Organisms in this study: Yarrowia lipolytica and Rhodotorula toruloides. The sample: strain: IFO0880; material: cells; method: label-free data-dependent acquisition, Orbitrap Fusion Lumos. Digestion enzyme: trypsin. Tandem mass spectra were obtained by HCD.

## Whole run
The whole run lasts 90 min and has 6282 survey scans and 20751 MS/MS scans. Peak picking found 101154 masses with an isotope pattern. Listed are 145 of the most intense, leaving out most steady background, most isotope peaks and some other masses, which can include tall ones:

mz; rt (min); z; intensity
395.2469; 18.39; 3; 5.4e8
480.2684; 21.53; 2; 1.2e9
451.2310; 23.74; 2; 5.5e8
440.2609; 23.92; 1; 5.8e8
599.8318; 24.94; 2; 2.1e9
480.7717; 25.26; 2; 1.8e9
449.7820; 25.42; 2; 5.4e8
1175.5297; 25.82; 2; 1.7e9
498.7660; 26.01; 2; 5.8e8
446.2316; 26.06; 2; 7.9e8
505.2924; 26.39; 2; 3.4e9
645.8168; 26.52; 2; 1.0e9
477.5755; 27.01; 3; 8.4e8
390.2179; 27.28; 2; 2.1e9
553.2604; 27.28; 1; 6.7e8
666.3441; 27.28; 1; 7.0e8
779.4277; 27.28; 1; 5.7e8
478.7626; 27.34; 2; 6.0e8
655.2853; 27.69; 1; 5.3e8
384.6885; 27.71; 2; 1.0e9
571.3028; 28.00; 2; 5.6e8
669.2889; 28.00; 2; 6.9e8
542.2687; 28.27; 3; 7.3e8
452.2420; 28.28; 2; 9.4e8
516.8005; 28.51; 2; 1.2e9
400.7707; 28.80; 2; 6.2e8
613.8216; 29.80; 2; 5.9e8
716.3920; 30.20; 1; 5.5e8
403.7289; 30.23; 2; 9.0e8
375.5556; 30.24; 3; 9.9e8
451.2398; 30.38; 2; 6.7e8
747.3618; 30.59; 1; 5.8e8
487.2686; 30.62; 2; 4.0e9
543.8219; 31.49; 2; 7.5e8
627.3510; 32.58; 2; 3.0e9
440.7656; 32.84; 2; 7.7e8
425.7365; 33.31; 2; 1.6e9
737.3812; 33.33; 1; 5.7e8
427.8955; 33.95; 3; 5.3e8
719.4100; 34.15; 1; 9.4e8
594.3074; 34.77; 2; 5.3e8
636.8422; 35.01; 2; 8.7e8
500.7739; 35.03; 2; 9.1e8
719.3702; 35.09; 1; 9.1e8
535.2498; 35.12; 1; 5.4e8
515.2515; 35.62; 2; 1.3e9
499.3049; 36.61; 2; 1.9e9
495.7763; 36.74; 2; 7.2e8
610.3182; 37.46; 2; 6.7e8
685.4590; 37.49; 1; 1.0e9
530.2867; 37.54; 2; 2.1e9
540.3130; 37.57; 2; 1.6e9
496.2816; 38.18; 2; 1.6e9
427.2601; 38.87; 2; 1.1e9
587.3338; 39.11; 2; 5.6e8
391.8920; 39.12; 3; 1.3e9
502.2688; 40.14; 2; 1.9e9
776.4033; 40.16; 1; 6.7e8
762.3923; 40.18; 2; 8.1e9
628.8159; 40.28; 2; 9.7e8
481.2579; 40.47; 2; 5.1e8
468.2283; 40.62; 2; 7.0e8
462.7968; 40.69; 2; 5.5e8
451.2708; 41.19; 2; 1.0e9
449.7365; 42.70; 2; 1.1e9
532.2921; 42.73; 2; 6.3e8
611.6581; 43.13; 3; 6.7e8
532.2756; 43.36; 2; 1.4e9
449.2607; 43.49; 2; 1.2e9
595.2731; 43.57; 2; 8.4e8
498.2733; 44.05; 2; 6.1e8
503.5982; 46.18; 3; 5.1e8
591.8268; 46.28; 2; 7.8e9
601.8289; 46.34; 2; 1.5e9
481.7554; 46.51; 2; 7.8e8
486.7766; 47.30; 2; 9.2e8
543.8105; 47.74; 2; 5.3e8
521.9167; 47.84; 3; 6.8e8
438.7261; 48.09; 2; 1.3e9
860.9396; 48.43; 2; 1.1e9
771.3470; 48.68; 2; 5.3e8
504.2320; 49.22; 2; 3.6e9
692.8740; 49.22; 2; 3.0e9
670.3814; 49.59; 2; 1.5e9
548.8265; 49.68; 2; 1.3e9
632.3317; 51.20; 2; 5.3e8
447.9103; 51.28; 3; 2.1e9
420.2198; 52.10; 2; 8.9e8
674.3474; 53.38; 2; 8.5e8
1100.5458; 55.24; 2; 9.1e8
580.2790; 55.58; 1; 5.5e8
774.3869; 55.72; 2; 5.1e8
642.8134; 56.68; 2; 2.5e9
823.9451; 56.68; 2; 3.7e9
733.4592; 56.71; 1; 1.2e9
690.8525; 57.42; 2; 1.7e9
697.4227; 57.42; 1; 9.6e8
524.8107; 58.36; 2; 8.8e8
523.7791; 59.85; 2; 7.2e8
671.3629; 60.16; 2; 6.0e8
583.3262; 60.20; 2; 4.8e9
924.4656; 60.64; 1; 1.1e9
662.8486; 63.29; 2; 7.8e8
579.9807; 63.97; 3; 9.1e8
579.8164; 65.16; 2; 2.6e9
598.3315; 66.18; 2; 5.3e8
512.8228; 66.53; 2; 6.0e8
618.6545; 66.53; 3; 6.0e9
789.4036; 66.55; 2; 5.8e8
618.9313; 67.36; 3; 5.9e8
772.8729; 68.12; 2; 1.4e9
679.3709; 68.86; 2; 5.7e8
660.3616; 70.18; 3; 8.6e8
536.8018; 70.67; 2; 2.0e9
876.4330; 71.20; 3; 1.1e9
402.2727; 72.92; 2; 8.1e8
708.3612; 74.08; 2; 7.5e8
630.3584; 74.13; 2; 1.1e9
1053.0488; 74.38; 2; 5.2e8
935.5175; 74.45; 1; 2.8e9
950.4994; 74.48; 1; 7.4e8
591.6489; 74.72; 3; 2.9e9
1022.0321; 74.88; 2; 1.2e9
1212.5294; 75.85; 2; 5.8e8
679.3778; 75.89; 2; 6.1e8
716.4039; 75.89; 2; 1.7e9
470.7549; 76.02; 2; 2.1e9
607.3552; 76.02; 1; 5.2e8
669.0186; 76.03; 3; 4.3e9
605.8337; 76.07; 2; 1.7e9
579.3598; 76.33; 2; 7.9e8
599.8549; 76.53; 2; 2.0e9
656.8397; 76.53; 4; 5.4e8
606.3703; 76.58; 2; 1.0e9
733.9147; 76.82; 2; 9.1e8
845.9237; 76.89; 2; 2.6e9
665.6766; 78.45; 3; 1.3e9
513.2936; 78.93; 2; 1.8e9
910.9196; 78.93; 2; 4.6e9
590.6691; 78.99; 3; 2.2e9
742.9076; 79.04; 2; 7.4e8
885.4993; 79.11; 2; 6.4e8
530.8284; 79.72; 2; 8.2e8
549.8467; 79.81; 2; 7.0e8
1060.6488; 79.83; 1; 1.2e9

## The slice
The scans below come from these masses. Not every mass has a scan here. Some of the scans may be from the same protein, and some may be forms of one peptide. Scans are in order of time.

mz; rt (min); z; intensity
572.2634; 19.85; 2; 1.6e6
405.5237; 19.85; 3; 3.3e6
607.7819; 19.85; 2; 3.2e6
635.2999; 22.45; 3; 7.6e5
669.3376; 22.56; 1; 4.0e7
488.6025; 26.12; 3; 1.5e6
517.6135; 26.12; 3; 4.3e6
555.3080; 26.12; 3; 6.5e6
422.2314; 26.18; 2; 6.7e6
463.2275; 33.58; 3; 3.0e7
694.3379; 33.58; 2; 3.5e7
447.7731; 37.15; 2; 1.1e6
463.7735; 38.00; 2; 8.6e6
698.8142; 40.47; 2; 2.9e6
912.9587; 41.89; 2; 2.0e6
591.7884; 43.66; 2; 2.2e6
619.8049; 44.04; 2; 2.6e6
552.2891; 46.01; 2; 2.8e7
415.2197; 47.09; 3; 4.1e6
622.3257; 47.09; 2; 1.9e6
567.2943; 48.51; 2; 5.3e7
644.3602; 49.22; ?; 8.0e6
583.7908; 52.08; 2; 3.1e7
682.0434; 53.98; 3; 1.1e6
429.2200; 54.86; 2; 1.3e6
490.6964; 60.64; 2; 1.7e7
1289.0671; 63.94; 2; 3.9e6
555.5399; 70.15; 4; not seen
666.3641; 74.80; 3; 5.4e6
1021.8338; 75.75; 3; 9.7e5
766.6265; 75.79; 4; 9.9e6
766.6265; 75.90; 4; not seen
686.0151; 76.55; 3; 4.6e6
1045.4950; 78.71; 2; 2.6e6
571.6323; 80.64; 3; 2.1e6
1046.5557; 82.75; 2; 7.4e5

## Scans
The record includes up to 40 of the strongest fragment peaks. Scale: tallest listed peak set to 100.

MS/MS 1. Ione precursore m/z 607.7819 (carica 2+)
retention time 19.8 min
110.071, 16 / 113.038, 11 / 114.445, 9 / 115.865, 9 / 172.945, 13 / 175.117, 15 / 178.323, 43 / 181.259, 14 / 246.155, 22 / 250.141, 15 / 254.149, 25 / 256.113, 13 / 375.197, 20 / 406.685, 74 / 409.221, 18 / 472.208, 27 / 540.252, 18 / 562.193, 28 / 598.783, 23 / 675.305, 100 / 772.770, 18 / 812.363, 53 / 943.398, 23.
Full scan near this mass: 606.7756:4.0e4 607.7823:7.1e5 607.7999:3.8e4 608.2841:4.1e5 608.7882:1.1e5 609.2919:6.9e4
Candidates:
#1 ASLMHGGADEAR - confident
Source protein: Proteophosphoglycan ppg4 (FGENESH: predicted gene_13.142, A0A0K3CT94)
Explained peaks:
y1	175.117
y2	246.155
y3	375.197
y7	675.305
y8	812.363
y8(2+)	406.685
y9	943.398
y9(2+)	472.208
b5	540.252
b3-H2O	254.149
prec-H2O(2+)	598.783
imm(H)	110.071

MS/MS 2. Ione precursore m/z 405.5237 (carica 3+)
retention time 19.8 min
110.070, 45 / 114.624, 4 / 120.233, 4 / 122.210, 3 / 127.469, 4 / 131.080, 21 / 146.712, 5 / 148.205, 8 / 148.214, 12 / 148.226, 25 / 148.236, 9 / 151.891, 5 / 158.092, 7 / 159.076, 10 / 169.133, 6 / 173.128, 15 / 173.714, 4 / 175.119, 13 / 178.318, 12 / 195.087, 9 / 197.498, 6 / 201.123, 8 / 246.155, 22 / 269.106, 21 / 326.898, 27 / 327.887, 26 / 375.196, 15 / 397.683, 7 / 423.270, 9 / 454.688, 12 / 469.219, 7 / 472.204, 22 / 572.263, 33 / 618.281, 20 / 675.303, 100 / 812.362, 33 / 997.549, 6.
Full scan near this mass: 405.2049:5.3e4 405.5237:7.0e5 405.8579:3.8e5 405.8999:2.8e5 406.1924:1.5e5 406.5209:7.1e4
Same neutral mass as scan 1, at another charge and at about the same time. Recurring here: that scan's y1, y2, y3, y7, y8 and y9(2+).
Candidates:
#1 ASLMHGGADEAR - confident
Source protein: Proteophosphoglycan ppg4 (FGENESH: predicted gene_13.142, A0A0K3CT94)
Explained peaks:
y1	175.119
y2	246.155
y3	375.196
y6	618.281
y7	675.303
y8	812.362
y9(2+)	472.204
y11(2+)	572.263
b2	159.076
y1-NH3	158.092
y8-H2O(2+)	397.683
a2	131.080
int. SL-CO	173.128
int. HG	195.087
int. SL	201.123
int. MH	269.106
int. SLMH	469.219
imm(H)	110.070

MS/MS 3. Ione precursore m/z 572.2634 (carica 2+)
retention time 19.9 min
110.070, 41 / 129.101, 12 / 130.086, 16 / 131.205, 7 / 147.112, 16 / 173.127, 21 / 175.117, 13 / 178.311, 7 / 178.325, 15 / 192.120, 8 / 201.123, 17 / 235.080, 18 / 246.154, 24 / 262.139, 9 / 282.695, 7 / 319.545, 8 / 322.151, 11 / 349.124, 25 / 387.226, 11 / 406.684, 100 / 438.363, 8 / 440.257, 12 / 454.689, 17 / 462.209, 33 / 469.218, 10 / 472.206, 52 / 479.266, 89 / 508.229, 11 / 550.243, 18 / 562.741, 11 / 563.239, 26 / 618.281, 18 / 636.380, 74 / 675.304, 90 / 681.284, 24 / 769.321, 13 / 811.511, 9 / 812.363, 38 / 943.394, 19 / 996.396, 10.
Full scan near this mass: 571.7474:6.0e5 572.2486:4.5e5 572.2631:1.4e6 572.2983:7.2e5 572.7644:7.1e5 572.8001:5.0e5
Relative to scan 1, this peptide measures about 71.04 Da lighter. The two peak together, so the shorter may have broken off the longer in the ion source. Recurring here: scan 1's y1, y2, y7, y8, y8(2+), y9 and y9(2+). Moved by the same mass: that scan's b5 to 469.218 (b4 here).
Candidates:
#1 SLMHGGADEAR - confident
Source protein: Proteophosphoglycan ppg4 (FGENESH: predicted gene_13.142, A0A0K3CT94)
Explained peaks:
y1	175.117
y2	246.154
y6	618.281
y7	675.304
y8	812.363
y8(2+)	406.684
y9	943.394
y9(2+)	472.206
b2	201.123
b4	469.218
b8	769.321
b5-H2O	508.229
a2	173.127
imm(H)	110.070

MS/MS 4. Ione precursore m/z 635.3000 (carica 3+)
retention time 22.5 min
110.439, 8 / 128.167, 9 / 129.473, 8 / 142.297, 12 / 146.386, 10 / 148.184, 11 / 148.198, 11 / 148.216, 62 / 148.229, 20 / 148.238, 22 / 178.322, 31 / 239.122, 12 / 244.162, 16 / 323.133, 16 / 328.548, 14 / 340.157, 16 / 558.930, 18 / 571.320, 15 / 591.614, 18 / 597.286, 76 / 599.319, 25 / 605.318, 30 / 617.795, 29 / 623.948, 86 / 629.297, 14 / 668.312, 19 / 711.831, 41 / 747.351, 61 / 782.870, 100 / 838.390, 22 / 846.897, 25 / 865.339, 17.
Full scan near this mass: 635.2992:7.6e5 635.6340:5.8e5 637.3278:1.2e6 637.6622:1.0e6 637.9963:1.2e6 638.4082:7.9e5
Candidates: no peptide assigned

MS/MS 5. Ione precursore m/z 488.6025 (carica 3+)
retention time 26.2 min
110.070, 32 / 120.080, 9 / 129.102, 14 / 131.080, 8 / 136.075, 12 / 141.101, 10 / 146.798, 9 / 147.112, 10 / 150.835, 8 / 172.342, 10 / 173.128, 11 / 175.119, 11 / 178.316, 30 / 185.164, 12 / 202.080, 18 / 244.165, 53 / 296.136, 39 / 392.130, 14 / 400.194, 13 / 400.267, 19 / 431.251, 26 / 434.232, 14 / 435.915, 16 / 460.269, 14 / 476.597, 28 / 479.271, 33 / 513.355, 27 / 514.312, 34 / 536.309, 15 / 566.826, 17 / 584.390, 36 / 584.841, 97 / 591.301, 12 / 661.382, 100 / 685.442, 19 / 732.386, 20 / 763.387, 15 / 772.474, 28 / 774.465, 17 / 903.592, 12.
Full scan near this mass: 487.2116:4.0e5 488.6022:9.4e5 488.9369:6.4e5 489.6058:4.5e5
Candidates:
#1 TGHPPTTSTAIRPK - confident
Source protein: Uncharacterized protein (FGENESH: predicted gene_3.506, A0A0K3C8W4)
Explained peaks:
y1	147.112
y2	244.165
y3	400.267
y4	513.355
y5	584.390
y6	685.442
y7	772.474
y10(2+)	536.309
y11(2+)	584.841
y12(3+)	435.915
b3	296.136
y1-H2O	129.102
y9-NH3(2+)	479.271
a2	131.080
imm(H)	110.070

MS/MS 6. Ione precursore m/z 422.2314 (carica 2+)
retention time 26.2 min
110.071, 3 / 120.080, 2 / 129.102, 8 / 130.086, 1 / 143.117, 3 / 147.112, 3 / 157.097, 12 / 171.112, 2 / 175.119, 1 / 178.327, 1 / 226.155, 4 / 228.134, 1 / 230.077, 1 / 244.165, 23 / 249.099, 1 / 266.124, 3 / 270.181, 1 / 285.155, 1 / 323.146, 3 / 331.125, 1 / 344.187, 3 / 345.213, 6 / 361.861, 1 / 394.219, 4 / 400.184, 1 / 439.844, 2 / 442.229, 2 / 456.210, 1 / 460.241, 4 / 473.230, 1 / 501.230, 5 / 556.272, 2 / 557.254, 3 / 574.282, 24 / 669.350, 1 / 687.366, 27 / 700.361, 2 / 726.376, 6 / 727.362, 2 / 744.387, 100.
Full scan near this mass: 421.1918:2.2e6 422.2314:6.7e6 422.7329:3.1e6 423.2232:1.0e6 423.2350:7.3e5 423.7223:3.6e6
Candidates:
#1 VGLNDTPK - confident
Source protein: RING-type E3 ubiquitin transferase (FGENESH: predicted gene_12.122, A0A0K3CSD8)
Explained peaks:
y1	147.112
y2	244.165
y3	345.213
y4	460.241
y5	574.282
y6	687.366
y6(2+)	344.187
y7	744.387
b2	157.097
b3	270.181
y1-NH3	130.086
y2-H2O	226.155
y4-H2O	442.229
y5-H2O	556.272
y5-NH3	557.254
y6-H2O	669.350
y7-H2O	726.376
y7-NH3	727.362
a2	129.102
int. GL-CO	143.117
int. GL	171.112
int. LN	228.134
int. ND	230.077
int. GLN	285.155
int. NDT	331.125
int. GLND	400.184

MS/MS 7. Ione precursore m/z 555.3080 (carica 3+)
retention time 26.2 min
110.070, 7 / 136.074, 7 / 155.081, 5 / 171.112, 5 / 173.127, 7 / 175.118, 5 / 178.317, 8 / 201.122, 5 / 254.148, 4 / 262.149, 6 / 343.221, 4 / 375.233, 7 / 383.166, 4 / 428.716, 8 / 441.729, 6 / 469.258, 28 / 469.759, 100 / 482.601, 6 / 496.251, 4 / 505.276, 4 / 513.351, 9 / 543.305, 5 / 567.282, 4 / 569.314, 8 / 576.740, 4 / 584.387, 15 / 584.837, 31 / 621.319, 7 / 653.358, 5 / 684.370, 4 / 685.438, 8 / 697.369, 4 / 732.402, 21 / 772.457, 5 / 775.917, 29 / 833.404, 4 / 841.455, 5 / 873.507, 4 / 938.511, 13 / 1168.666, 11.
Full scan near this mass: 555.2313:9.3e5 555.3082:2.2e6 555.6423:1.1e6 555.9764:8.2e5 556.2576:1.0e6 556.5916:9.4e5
Compared with scan 5, this peptide measures about 200.12 Da heavier. The two peak together, so the shorter may have broken off the longer in the ion source. Recurring here: that scan's y4, y5, y6 and y11(2+). Moved by the same mass: scan 5's b3 to 496.251 (b5 here).
Candidates:
#1 LSTGHPPTTSTAIRPK - confident
Source protein: Uncharacterized protein (FGENESH: predicted gene_3.506, A0A0K3C8W4)
Explained peaks:
y4	513.351
y5	584.387
y6	685.438
y6(2+)	343.221
y8	873.507
y11	1168.666
y11(2+)	584.837
y14(2+)	732.402
y15(2+)	775.917
b2	201.122
b5	496.251
b12-H2O(2+)	567.282
a2	173.127
int. STGH	383.166
imm(H)	110.070

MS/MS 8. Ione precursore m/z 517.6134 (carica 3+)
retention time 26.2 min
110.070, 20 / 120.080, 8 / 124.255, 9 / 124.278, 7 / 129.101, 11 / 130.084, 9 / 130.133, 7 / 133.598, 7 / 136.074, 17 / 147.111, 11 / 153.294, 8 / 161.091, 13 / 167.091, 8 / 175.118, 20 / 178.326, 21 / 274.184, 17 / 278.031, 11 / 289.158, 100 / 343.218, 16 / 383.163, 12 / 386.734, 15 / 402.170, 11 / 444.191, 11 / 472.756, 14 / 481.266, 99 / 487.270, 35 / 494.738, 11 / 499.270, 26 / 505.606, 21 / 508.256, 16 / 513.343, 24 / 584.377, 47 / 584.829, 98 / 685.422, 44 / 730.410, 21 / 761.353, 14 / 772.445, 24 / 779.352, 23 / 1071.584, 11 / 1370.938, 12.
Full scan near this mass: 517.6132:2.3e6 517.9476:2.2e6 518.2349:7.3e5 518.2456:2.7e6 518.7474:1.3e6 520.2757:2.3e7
Compared with scan 5, this peptide measures about 87.03 Da heavier. The two peak together, so the shorter may have broken off the longer in the ion source. Recurring here: that scan's y1, y4, y5 and y11(2+). Shifted by that mass: scan 5's b3 to 383.163 (b4 here).
Candidates:
#1 STGHPPTTSTAIRPK - probable
Source protein: Uncharacterized protein (FGENESH: predicted gene_3.506, A0A0K3C8W4)
Explained peaks:
y1	147.111
y4	513.343
y5	584.377
y6	685.422
y6(2+)	343.218
y7	772.445
y7(2+)	386.734
y10	1071.584
y11(2+)	584.829
b4	383.163
b8	779.352
y1-H2O	129.101
y1-NH3	130.084
b8-H2O	761.353
a2	161.091
imm(H)	110.070

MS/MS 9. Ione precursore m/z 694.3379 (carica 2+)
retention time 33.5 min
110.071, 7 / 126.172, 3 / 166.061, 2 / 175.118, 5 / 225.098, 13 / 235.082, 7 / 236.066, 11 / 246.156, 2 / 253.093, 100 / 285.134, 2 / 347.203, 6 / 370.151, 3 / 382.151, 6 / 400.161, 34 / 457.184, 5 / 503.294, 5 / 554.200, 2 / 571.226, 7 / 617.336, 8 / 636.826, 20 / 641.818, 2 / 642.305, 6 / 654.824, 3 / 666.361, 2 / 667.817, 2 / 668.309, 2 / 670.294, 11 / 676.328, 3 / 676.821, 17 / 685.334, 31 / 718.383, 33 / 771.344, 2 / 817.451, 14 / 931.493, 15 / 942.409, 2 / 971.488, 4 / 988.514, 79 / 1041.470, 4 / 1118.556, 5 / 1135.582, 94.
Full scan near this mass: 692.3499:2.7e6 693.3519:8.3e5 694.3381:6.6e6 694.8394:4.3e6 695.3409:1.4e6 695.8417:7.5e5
Candidates:
#1 DHFGNVTNGVTAR - confident
Source protein: Alpha-1,4 glucan phosphorylase (FGENESH: predicted gene_5.446, A0A0K3CEU2)
Explained peaks:
y1	175.118
y2	246.156
y3	347.203
y5	503.294
y6	617.336
y7	718.383
y8	817.451
y9	931.493
y10	988.514
y11	1135.582
y12(2+)	636.826
b2	253.093
b3	400.161
b4	457.184
b5	571.226
b6	670.294
b7	771.344
b9	942.409
b10	1041.470
y10-NH3	971.488
y11-NH3	1118.556
b2-H2O	235.082
b3-H2O	382.151
b5-NH3	554.200
a2	225.098
prec-H2O(2+)	685.334
int. HF	285.134
imm(H)	110.071

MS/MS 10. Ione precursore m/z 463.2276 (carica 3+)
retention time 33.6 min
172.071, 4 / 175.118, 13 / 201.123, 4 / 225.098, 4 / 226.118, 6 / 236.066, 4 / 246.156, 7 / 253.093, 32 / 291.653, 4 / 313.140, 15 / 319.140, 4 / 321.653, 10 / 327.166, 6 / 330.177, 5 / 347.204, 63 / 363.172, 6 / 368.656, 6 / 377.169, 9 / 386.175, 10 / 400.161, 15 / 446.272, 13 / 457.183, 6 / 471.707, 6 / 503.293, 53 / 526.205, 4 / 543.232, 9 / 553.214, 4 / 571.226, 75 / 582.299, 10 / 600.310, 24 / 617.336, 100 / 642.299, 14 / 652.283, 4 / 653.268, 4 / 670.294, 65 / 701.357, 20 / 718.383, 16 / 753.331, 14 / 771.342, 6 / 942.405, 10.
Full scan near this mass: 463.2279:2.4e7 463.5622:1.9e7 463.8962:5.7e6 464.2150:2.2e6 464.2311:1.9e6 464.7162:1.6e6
The same neutral mass as scan 9, in a different charge state and at about the same time. Recurring here: that scan's b7, b9, y1, y2, y3, y5, y6 and y7.
Candidates:
#1 DHFGNVTNGVTAR - confident
Source protein: Alpha-1,4 glucan phosphorylase (FGENESH: predicted gene_5.446, A0A0K3CEU2)
Explained peaks:
y1	175.118
y2	246.156
y3	347.204
y4	446.272
y5	503.293
y6	617.336
y7	718.383
b2	253.093
b3	400.161
b4	457.183
b5	571.226
b6	670.294
b7	771.342
b7(2+)	386.175
b9	942.405
b9(2+)	471.707
y3-NH3	330.177
y6-NH3	600.310
y7-NH3	701.357
b5-H2O	553.214
b6-H2O	652.283
b6-NH3	653.268
b7-H2O	753.331
b7-H2O(2+)	377.169
a2	225.098
a5	543.232
a6	642.299
int. GN	172.071
int. VT	201.123
int. FGN	319.140

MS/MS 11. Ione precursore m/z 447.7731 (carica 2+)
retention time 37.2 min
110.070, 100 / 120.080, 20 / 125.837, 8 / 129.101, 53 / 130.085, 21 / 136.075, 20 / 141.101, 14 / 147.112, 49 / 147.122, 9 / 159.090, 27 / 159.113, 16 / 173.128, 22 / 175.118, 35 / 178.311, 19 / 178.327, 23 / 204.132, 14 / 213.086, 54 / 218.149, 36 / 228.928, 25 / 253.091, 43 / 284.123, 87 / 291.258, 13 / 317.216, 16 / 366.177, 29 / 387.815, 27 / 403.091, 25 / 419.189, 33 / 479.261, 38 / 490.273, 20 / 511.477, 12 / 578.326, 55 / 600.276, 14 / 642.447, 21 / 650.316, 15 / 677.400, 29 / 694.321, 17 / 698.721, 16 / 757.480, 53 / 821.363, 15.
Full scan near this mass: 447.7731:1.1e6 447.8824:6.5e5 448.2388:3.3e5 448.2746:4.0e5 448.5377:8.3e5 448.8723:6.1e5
Candidates:
#1 HDLIVVAK - confident
Source protein: DNA-directed RNA polymerase subunit (AAT19DRAFT_13552, A0A2T0ABY2)
Explained peaks:
y1	147.112
y2	218.149
y3	317.216
y6	642.447
y7	757.480
b2	253.091
b3	366.177
b4	479.261
b5	578.326
b6	677.400
y1-H2O	129.101
y1-NH3	130.085
imm(H)	110.070

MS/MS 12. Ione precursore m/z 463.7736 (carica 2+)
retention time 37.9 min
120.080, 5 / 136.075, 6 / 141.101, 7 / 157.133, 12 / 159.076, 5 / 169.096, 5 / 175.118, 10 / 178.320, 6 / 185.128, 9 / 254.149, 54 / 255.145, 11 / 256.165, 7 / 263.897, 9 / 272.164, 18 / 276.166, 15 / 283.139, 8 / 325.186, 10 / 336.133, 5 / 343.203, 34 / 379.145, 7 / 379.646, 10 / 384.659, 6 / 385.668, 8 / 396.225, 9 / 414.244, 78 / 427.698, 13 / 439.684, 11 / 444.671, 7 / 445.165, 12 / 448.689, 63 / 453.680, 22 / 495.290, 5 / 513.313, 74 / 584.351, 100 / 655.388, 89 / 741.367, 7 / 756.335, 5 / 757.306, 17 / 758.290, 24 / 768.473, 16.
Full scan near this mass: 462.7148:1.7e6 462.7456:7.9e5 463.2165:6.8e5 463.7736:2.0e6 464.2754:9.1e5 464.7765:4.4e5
Candidates:
#1 ASLAAVAAPR - confident
Source protein: Proteophosphoglycan ppg4 (FGENESH: predicted gene_13.142, A0A0K3CT94)
Explained peaks:
y1	175.118
y4	414.244
y8	768.473
b2	159.076
b3	272.164
b4	343.203
b6	513.313
b7	584.351
b8	655.388
y2-NH3	255.145
b3-H2O	254.149
b4-H2O	325.186
b5-H2O	396.225
b6-H2O	495.290

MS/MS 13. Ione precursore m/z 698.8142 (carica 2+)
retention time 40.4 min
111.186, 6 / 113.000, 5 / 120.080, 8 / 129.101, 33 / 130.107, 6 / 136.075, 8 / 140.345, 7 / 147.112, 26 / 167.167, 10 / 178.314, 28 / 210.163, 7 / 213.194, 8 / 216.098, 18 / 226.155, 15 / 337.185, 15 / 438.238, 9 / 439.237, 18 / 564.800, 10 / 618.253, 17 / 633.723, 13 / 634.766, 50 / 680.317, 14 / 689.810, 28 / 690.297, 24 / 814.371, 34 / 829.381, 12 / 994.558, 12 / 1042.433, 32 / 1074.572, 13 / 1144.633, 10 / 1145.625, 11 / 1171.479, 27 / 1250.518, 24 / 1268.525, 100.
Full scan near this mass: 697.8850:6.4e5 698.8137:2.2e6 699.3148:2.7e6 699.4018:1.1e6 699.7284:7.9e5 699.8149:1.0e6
Candidates:
#1 KPEC[+125.0477]PVC[+125.0477]GGEK - confident
Source protein: NEDD8-activating enzyme E1 catalytic subunit (RHTO0S_03e08592g, A0A061AMI0)
Explained peaks:
y1	147.112
y5	618.253
y7	814.371
y8	1042.433
y9	1171.479
y10	1268.525
y10(2+)	634.766
b2	226.155
b10	1250.518
y1-H2O	129.101
b3-H2O	337.185
prec-H2O(2+)	689.810
prec-NH3(2+)	690.297

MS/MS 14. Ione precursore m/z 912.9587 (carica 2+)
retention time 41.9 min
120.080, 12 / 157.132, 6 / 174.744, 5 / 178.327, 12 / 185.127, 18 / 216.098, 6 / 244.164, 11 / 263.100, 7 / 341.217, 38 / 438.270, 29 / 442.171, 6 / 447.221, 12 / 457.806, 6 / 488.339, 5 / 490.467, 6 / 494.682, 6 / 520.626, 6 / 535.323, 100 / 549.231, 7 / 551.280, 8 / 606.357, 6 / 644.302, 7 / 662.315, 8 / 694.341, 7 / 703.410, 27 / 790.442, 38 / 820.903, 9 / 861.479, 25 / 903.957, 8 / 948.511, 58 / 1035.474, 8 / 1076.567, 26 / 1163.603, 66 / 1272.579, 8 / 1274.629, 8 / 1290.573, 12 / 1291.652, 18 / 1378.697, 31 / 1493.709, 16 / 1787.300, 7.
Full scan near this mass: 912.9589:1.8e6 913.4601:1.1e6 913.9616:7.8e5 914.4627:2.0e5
Candidates:
#1 IAFDSQSQSASPAPPPPK - confident
Source protein: Proteophosphoglycan ppg4 (FGENESH: predicted gene_13.142, A0A0K3CT94)
Explained peaks:
y2	244.164
y3	341.217
y4	438.270
y5	535.323
y6	606.357
y7	703.410
y8	790.442
y9	861.479
y10	948.511
y11	1076.567
y12	1163.603
y13	1291.652
y14	1378.697
y15	1493.709
y16(2+)	820.903
b2	185.127
b4	447.221
b6	662.315
b10	1035.474
b13	1290.573
y13-NH3	1274.629
b6-H2O	644.302
b13-H2O	1272.579
a2	157.132
prec-H2O(2+)	903.957
int. SQ	216.098
int. FD	263.100
imm(F)	120.080

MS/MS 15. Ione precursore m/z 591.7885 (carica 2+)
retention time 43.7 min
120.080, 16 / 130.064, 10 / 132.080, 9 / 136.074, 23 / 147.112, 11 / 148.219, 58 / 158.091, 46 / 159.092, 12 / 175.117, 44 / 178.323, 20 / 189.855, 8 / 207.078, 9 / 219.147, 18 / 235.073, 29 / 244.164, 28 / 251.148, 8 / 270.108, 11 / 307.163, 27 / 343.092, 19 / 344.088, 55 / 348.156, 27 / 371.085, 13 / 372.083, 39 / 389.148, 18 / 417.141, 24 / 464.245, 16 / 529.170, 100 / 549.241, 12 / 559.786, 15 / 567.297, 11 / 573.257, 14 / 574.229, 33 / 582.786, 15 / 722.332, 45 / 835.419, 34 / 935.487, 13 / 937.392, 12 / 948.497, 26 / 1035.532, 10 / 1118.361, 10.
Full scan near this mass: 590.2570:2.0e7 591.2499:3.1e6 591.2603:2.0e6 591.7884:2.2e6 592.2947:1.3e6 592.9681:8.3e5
Candidates:
#1 M[+15.9949]SLIEEGYPK - confident
Source protein: Alpha-1,4 glucan phosphorylase (FGENESH: predicted gene_5.446, A0A0K3CEU2)
Explained peaks:
y1	147.112
y2	244.164
y4	464.245
y6	722.332
y7	835.419
y8	948.497
y9	1035.532
b2	235.073
b3	348.156
a2	207.078
prec-CH4SO(2+)	559.786
prec-H2O(2+)	582.786
imm(Y)	136.074

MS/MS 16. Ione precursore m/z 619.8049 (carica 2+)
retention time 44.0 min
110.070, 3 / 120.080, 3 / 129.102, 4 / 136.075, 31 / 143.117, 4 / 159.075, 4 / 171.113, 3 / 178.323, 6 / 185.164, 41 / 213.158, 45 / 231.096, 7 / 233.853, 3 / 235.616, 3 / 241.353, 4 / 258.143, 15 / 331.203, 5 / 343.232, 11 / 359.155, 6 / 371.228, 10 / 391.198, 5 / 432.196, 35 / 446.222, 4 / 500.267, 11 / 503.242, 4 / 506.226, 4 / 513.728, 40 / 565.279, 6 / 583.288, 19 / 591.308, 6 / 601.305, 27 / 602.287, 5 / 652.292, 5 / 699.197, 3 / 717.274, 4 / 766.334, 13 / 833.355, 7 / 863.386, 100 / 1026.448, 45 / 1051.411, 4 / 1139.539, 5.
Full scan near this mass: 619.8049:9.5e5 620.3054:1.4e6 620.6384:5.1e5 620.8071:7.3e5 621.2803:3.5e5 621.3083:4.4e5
Candidates:
#1 VLYPNENFDK - confident
Source protein: Alpha-1,4 glucan phosphorylase (FGENESH: predicted gene_5.446, A0A0K3CEU2)
Explained peaks:
y5	652.292
y6	766.334
y7	863.386
y7(2+)	432.196
y8	1026.448
y8(2+)	513.728
y9	1139.539
b2	213.158
y1-H2O	129.102
y3-H2O	391.198
y4-NH3	506.226
a2	185.164
imm(F)	120.080
imm(Y)	136.075

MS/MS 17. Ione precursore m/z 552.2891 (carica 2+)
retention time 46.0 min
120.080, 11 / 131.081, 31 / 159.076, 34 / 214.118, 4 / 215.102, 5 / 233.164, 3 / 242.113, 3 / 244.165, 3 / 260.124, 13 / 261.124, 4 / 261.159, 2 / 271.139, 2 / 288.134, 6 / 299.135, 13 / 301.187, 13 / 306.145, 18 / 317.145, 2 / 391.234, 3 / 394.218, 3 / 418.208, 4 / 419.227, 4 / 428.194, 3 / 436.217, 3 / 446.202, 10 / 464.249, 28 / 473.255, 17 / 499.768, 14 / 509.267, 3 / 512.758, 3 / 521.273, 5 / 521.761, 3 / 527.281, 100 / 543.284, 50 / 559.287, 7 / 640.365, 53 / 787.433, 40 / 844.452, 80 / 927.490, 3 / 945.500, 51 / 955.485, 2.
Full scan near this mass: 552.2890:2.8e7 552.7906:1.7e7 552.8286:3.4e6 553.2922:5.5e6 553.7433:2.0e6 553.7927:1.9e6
Candidates:
#1 SATGFIPEGPK - confident
Source protein: Alpha-1,4 glucan phosphorylase (FGENESH: predicted gene_5.446, A0A0K3CEU2)
Explained peaks:
y2	244.165
y3	301.187
y5	527.281
y6	640.365
y7	787.433
y7(2+)	394.218
y8	844.452
y9	945.500
y9(2+)	473.255
b2	159.076
b3	260.124
b4	317.145
y5-H2O	509.267
y9-H2O	927.490
y9-H2O(2+)	464.249
y10-H2O(2+)	499.768
b3-H2O	242.113
b4-H2O	299.135
b5-H2O	446.202
b6-H2O	559.287
a2	131.081
prec-H2O(2+)	543.284
int. FI-CO	233.164
int. FI	261.159
int. TGF-H2O	288.134
int. TGF	306.145
int. TGFI	419.227
imm(F)	120.080

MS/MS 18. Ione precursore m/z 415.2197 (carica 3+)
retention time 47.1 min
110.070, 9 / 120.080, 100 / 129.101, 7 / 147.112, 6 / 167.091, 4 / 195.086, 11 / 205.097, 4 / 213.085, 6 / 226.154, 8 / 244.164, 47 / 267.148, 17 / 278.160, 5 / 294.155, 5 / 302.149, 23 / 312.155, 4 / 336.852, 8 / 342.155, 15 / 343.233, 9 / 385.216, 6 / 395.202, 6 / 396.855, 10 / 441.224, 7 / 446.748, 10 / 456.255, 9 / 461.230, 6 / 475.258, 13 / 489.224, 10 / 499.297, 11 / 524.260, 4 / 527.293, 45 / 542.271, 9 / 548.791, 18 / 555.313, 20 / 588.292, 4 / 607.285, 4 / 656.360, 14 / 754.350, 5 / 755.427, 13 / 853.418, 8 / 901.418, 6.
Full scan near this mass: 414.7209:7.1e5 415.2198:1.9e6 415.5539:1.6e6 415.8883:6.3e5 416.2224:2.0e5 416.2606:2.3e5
Candidates:
#1 FFGHVTPDVPK - confident
Source protein: Alpha-1,4 glucan phosphorylase (FGENESH: predicted gene_5.446, A0A0K3CEU2)
Explained peaks:
y1	147.112
y2	244.164
y3	343.233
y5	555.313
y5(2+)	278.160
y6	656.360
y7	755.427
y8(2+)	446.748
y9(2+)	475.258
y10(2+)	548.791
b4	489.224
b5	588.292
b8	901.418
y1-H2O	129.101
y2-H2O	226.154
a2	267.148
a4	461.230
int. GH-CO	167.091
int. GH	195.086
int. FG	205.097
int. PD	213.085
int. GHV	294.155
int. PDV	312.155
int. FGH	342.155
int. GHVT	395.202
int. FGHV	441.224
imm(H)	110.070
imm(F)	120.080

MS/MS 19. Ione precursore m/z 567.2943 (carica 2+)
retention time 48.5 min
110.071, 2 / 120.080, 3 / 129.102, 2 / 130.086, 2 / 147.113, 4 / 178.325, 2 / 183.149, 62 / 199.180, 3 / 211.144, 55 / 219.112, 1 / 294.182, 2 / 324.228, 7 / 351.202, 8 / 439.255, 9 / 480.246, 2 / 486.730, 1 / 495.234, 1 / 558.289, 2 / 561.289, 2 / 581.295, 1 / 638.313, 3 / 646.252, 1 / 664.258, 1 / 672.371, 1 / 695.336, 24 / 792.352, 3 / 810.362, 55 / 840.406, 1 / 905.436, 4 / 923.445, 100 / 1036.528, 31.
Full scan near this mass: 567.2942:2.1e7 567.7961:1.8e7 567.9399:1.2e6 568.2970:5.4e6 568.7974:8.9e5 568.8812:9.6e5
Candidates:
#1 PLIDGGTEGFK - confident
Source protein: NEDD8-activating enzyme E1 catalytic subunit (RHTO0S_03e08592g, A0A061AMI0)
Explained peaks:
y1	147.113
y2	294.182
y3	351.202
y4	480.246
y5	581.295
y6	638.313
y7	695.336
y8	810.362
y9	923.445
y10	1036.528
b2	211.144
b3	324.228
b4	439.255
b9	840.406
y1-H2O	129.102
y1-NH3	130.086
y8-H2O	792.352
y9-H2O	905.436
a2	183.149
prec-H2O(2+)	558.289
imm(F)	120.080

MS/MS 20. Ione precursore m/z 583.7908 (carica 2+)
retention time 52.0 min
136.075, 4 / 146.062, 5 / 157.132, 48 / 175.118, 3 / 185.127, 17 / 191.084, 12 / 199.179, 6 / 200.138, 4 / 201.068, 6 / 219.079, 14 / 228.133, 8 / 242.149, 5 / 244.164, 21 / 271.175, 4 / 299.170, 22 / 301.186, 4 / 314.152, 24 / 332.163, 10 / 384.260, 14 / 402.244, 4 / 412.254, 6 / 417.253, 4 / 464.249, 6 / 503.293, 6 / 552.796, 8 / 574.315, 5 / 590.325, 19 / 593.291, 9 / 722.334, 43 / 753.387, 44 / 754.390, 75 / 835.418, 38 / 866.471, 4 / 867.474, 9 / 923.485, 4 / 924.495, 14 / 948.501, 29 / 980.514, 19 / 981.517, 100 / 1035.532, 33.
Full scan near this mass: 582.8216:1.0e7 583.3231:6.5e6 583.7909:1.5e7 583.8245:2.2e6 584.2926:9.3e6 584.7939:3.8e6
Relative to scan 15, this peptide measures about 16.00 Da lighter. Shared peaks include that scan's y2, y4, y6, y7, y8 and y9. Moved by the same mass: that scan's b2 to 219.079, b3 to 332.163.
Candidates:
#1 MSLIEEGYPK - confident
Source protein: Alpha-1,4 glucan phosphorylase (FGENESH: predicted gene_5.446, A0A0K3CEU2)
Explained peaks:
y2	244.164
y4	464.249
y5	593.291
y6	722.334
y7	835.418
y8	948.501
y9	1035.532
b2	219.079
b3	332.163
b2-H2O	201.068
b3-H2O	314.152
a2	191.084
imm(Y)	136.075

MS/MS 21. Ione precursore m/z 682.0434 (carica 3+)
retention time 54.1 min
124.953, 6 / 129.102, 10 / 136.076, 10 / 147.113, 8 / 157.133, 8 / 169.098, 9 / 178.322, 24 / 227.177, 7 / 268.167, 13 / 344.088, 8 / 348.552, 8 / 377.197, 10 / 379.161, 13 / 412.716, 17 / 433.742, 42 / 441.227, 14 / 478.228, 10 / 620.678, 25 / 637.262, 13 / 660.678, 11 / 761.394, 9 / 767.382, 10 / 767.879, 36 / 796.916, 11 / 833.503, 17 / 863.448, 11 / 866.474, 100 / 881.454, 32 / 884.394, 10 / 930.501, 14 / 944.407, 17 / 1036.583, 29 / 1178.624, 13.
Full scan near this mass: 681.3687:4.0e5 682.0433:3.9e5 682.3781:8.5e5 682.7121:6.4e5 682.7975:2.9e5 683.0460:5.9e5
Candidates:
#1 LAPAVAGSGAAAAGIPEVHASVK - probable
Source protein: BY PROTMAP: gi|647396241|emb|CDR38265.1| RHTO0S03e07118g1_1 [Rhodosporidium toruloides] (FGENESH: predicted gene_1.574, A0A0K3C7A7)
Explained peaks:
y1	147.113
y8(2+)	433.742
y10	1036.583
y17(2+)	761.394
y18(2+)	796.916
y21(2+)	930.501
b11	866.474
y1-H2O	129.102
a2	157.133
int. PAV	268.167

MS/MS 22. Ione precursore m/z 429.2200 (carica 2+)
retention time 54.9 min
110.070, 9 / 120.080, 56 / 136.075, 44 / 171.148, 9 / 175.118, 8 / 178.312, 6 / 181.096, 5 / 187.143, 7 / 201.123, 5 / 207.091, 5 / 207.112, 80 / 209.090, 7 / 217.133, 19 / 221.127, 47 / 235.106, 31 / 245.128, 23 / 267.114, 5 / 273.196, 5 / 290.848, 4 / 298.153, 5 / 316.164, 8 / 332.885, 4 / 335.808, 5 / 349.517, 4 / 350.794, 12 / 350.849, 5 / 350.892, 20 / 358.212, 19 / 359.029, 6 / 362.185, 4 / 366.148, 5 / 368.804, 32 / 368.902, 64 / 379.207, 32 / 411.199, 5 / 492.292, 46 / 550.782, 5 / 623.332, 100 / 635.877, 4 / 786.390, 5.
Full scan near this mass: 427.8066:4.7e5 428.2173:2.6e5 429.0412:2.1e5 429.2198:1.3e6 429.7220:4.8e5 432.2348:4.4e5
Candidates: no peptide assigned

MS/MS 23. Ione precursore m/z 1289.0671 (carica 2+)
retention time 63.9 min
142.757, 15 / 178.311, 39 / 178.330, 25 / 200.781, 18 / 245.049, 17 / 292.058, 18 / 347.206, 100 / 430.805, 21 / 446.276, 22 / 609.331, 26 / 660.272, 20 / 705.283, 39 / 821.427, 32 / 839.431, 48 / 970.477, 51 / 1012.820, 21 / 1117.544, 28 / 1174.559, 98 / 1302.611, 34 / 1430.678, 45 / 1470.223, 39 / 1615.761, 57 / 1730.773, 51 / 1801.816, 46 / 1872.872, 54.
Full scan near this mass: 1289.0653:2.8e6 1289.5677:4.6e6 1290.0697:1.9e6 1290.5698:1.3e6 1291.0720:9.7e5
Candidates:
#1 GFDQDAAAADGQQQGFMTEYVATR - confident
Source protein: Mitogen-activated protein kinase (AAT19DRAFT_15052, A0A2T0A9Q7)
Explained peaks:
y3	347.206
y4	446.276
y5	609.331
y7	839.431
y8	970.477
y9	1117.544
y10	1174.559
y11	1302.611
y12	1430.678
y14	1615.761
y15	1730.773
y16	1801.816
y17	1872.872
b7	705.283
y7-H2O	821.427

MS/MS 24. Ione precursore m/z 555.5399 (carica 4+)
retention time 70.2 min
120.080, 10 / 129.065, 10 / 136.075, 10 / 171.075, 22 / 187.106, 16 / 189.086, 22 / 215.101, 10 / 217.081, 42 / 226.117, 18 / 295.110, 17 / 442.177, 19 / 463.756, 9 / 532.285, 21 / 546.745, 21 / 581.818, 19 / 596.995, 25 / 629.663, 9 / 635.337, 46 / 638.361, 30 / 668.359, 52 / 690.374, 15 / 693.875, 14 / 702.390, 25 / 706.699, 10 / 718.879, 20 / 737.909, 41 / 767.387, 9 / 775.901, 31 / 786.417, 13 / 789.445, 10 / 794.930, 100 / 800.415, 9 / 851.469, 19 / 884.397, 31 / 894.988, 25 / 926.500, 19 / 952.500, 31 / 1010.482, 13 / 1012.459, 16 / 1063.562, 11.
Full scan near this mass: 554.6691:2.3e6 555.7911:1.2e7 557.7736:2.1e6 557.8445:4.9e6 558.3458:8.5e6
Candidates:
#1 TDVDSINAQIVHHVETTLAR - confident
Source protein: Alpha-1,4 glucan phosphorylase (FGENESH: predicted gene_5.446, A0A0K3CEU2)
Explained peaks:
y6	690.374
y7	789.445
y8	926.500
y8(2+)	463.756
y9	1063.562
y9(2+)	532.285
y10(2+)	581.818
y11(2+)	638.361
y12(2+)	702.390
y13(2+)	737.909
y14(2+)	794.930
y15(2+)	851.469
y16(2+)	894.988
y16(3+)	596.995
y17(2+)	952.500
y17(3+)	635.337
y18(3+)	668.359
y19(3+)	706.699
b2	217.081
y12-NH3(2+)	693.875
y14-NH3(2+)	786.417
a2	189.086
int. DV-CO	187.106
int. DV	215.101

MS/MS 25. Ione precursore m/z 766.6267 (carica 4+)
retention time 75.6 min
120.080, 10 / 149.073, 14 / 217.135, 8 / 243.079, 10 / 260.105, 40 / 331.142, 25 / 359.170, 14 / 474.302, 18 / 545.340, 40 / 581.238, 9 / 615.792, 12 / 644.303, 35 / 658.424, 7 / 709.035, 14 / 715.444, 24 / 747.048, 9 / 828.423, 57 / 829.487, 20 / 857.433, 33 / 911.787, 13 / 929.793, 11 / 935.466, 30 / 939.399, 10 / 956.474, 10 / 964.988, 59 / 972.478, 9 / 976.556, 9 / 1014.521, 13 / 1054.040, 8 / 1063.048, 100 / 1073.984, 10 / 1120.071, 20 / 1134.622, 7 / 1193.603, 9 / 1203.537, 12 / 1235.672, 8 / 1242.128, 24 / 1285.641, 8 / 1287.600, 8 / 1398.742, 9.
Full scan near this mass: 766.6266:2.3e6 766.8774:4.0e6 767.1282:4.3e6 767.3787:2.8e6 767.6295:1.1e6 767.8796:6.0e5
Candidates:
#1 MQAYSPFNPVGAQHHYTSAFNGLASIVR - confident
Source protein: BY PROTMAP: gi|647396241|emb|CDR38265.1| RHTO0S03e07118g1_1 [Rhodosporidium toruloides] (FGENESH: predicted gene_1.574, A0A0K3C7A7)
Explained peaks:
y4	474.302
y5	545.340
y6	658.424
y7	715.444
y8	829.487
y9	976.556
y11	1134.622
y12	1235.672
y13	1398.742
y18(2+)	964.988
y19(2+)	1014.521
y20(2+)	1063.048
y20(3+)	709.035
y21(2+)	1120.071
y21(3+)	747.048
y22(2+)	1193.603
y23(2+)	1242.128
y23(3+)	828.423
y24(2+)	1285.641
y24(3+)	857.433
y25(3+)	911.787
y26(3+)	935.466
b2	260.105
b3	331.142
b5	581.238
b8	939.399
b22(2+)	1203.537
y18-NH3(2+)	956.474
y20-H2O(2+)	1054.040
b2-NH3	243.079
int. PFN	359.170
imm(F)	120.080

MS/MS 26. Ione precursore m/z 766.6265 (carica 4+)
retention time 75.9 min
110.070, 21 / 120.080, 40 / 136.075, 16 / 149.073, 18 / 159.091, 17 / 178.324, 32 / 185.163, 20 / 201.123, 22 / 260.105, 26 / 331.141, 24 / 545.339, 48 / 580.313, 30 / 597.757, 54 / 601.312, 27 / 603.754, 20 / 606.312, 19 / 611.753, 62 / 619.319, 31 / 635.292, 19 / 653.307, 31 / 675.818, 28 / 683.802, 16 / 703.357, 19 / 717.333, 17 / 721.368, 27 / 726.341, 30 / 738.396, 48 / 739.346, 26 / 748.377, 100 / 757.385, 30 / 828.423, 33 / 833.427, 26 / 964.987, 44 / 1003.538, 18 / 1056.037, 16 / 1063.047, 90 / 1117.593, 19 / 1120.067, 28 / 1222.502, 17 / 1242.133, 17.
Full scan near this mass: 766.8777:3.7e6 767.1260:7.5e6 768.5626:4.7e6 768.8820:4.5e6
The same precursor as scan 25 and at about the same time. Shared peaks include that scan's b2, b3, y5, y18(2+), y20(2+), y21(2+), y23(2+) and y23(3+).
Candidates:
#1 MQAYSPFNPVGAQHHYTSAFNGLASIVR - probable
Source protein: BY PROTMAP: gi|647396241|emb|CDR38265.1| RHTO0S03e07118g1_1 [Rhodosporidium toruloides] (FGENESH: predicted gene_1.574, A0A0K3C7A7)
Explained peaks:
y5	545.339
y18(2+)	964.987
y20(2+)	1063.047
y21(2+)	1120.067
y23(2+)	1242.133
y23(3+)	828.423
b2	260.105
b3	331.141
y11-NH3	1117.593
imm(H)	110.070
imm(F)	120.080
imm(Y)	136.075

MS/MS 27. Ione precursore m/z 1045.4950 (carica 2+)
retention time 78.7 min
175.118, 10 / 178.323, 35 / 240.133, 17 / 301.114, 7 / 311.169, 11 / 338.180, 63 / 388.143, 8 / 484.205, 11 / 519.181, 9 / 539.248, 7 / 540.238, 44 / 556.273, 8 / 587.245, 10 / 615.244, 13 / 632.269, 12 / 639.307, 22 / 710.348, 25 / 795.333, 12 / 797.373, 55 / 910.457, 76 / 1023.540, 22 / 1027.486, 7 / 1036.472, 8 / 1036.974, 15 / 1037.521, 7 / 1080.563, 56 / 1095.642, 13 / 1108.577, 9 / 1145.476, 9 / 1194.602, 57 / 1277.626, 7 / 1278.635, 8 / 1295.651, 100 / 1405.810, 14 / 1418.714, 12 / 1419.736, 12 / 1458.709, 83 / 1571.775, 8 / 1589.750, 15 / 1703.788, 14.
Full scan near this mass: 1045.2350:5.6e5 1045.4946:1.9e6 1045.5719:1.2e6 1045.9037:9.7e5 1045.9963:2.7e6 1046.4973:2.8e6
Candidates:
#1 LSGENMYTNGILSAVSDYR - confident
Source protein: Mediator of RNA polymerase II transcription subunit 10 (MED10, A0A511KDN6)
Explained peaks:
y1	175.118
y2	338.180
y4	540.238
y5	639.307
y6	710.348
y7	797.373
y8	910.457
y9	1023.540
y10	1080.563
y11	1194.602
y12	1295.651
y13	1458.709
y14	1589.750
y15	1703.788
b6	632.269
b7	795.333
y12-H2O	1277.626
y12-NH3	1278.635
b3-H2O	240.133
b5-NH3	484.205
b6-NH3	615.244
prec-H2O(2+)	1036.472
prec-NH3(2+)	1036.974
int. GEN	301.114
int. SGEN	388.143

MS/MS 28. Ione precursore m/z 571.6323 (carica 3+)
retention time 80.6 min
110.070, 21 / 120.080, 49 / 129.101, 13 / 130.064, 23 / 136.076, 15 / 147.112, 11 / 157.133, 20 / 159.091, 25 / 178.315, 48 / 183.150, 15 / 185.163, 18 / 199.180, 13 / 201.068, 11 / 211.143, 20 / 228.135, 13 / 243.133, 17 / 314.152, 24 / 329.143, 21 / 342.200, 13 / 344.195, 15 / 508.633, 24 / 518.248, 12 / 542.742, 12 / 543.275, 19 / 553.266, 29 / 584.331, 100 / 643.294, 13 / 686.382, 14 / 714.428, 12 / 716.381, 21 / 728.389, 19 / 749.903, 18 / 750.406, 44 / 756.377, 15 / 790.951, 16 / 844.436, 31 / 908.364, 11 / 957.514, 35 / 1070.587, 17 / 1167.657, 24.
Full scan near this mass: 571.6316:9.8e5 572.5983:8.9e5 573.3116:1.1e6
Candidates:
#1 LC[+125.0477]GFPLIQTMHVTK - confident
Source protein: Impact family protein (FGENESH: predicted gene_17.123, A0A0K3CP61)
Explained peaks:
y1	147.112
y6	716.381
y7	844.436
y8	957.514
y9	1070.587
y10	1167.657
y10(2+)	584.331
y12(2+)	686.382
b5	643.294
b6	756.377
y1-H2O	129.101
a2	314.152
int. PL-CO	183.150
int. PL	211.143
imm(H)	110.070
imm(F)	120.080

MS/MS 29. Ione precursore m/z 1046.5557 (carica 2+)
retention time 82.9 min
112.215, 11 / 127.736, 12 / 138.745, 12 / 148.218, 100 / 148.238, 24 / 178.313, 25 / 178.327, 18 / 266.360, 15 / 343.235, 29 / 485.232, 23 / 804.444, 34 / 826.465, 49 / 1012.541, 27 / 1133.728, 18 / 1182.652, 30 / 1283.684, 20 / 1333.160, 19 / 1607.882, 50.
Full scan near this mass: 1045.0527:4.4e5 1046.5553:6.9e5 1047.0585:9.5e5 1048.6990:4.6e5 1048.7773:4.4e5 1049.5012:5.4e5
Candidates:
#1 AGLDQPLNTGLWPDVATPVK - probable
Source protein: Zn(2)-C6 fungal-type domain-containing protein (AAT19DRAFT_12762, A0A2T0ACL3)
Explained peaks:
y3	343.235
y8	826.465
y9	1012.541
y11	1182.652
y12	1283.684
y15	1607.882
y15(2+)	804.444
b5	485.232

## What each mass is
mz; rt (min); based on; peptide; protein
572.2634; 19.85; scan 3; SLMHGGADEAR; Proteophosphoglycan ppg4 (A0A0K3CT94)
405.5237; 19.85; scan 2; ASLMHGGADEAR; Proteophosphoglycan ppg4 (A0A0K3CT94)
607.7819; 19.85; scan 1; ASLMHGGADEAR; Proteophosphoglycan ppg4 (A0A0K3CT94)
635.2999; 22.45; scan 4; unassigned; -
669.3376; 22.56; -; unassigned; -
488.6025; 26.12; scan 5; TGHPPTTSTAIRPK; Uncharacterized protein (A0A0K3C8W4)
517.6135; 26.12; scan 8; STGHPPTTSTAIRPK; Uncharacterized protein (A0A0K3C8W4)
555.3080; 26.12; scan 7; LSTGHPPTTSTAIRPK; Uncharacterized protein (A0A0K3C8W4)
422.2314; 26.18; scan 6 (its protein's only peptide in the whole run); VGLNDTPK; RING-type E3 ubiquitin transferase (A0A0K3CSD8) (rests on one peptide)
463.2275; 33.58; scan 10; DHFGNVTNGVTAR; Alpha-1,4 glucan phosphorylase (A0A0K3CEU2)
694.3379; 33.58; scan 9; DHFGNVTNGVTAR; Alpha-1,4 glucan phosphorylase (A0A0K3CEU2)
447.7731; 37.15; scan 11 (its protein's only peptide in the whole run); HDLIVVAK; DNA-directed RNA polymerase subunit (A0A2T0ABY2) (rests on one peptide)
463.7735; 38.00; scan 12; ASLAAVAAPR; Proteophosphoglycan ppg4 (A0A0K3CT94)
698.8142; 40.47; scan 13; KPEC[+125.0477]PVC[+125.0477]GGEK; NEDD8-activating enzyme E1 catalytic subunit (A0A061AMI0)
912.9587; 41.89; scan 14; IAFDSQSQSASPAPPPPK; Proteophosphoglycan ppg4 (A0A0K3CT94)
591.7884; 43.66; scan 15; M[+15.9949]SLIEEGYPK; Alpha-1,4 glucan phosphorylase (A0A0K3CEU2)
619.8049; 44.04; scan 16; VLYPNENFDK; Alpha-1,4 glucan phosphorylase (A0A0K3CEU2)
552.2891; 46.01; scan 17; SATGFIPEGPK; Alpha-1,4 glucan phosphorylase (A0A0K3CEU2)
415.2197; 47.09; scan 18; FFGHVTPDVPK; Alpha-1,4 glucan phosphorylase (A0A0K3CEU2)
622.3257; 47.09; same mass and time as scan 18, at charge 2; FFGHVTPDVPK; Alpha-1,4 glucan phosphorylase (A0A0K3CEU2)
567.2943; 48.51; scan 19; PLIDGGTEGFK; NEDD8-activating enzyme E1 catalytic subunit (A0A061AMI0)
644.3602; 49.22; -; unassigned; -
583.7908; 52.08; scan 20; MSLIEEGYPK; Alpha-1,4 glucan phosphorylase (A0A0K3CEU2)
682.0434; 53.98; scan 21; LAPAVAGSGAAAAGIPEVHASVK; BY PROTMAP: gi|647396241|emb|CDR38265.1| RHTO0S03e07118g1_1 [Rhodosporidium toruloides] (A0A0K3C7A7)
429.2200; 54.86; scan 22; unassigned; -
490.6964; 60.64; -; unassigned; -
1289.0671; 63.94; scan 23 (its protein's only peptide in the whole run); GFDQDAAAADGQQQGFMTEYVATR; Mitogen-activated protein kinase (A0A2T0A9Q7) (rests on one peptide)
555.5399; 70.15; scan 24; TDVDSINAQIVHHVETTLAR; Alpha-1,4 glucan phosphorylase (A0A0K3CEU2)
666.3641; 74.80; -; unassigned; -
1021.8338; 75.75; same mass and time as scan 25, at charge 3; MQAYSPFNPVGAQHHYTSAFNGLASIVR; BY PROTMAP: gi|647396241|emb|CDR38265.1| RHTO0S03e07118g1_1 [Rhodosporidium toruloides] (A0A0K3C7A7)
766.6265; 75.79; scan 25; MQAYSPFNPVGAQHHYTSAFNGLASIVR; BY PROTMAP: gi|647396241|emb|CDR38265.1| RHTO0S03e07118g1_1 [Rhodosporidium toruloides] (A0A0K3C7A7)
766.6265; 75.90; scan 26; MQAYSPFNPVGAQHHYTSAFNGLASIVR; BY PROTMAP: gi|647396241|emb|CDR38265.1| RHTO0S03e07118g1_1 [Rhodosporidium toruloides] (A0A0K3C7A7)
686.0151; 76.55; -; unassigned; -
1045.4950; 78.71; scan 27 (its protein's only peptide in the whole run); LSGENMYTNGILSAVSDYR; MED10 (rests on one peptide)
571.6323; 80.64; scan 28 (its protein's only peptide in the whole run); LC[+125.0477]GFPLIQTMHVTK; Impact family protein (A0A0K3CP61) (rests on one peptide)
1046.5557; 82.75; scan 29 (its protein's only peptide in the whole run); AGLDQPLNTGLWPDVATPVK; Zn(2)-C6 fungal-type domain-containing protein (A0A2T0ACL3) (rests on one peptide)

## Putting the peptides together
- Scans 1, 2, 3, 12 and 14: 4 peptides of Proteophosphoglycan ppg4 (FGENESH: predicted gene_13.142, A0A0K3CT94). These scans cover residues 49-58, 126-137 and 695-712 of its 1083 residues.
- Scans 5, 7 and 8: 3 peptides of Uncharacterized protein (FGENESH: predicted gene_3.506, A0A0K3C8W4). These scans cover residues 108-123 of its 310 residues.
- Scans 9, 10, 15, 16, 17, 18, 20 and 24: 6 peptides of Alpha-1,4 glucan phosphorylase (FGENESH: predicted gene_5.446, A0A0K3CEU2). These scans cover residues 360-370, 396-415, 656-665, 798-807, 848-860 and 1085-1095 of its 1205 residues.
- Scans 13 and 19: 2 peptides of NEDD8-activating enzyme E1 catalytic subunit (RHTO0S_03e08592g, A0A061AMI0). These scans cover residues 162-172 and 323-333 of its 421 residues.
- Scans 21, 25 and 26: 2 peptides of BY PROTMAP: gi|647396241|emb|CDR38265.1| RHTO0S03e07118g1_1 [Rhodosporidium toruloides] (FGENESH: predicted gene_1.574, A0A0K3C7A7). These scans cover residues 59-81 and 179-206 of its 359 residues.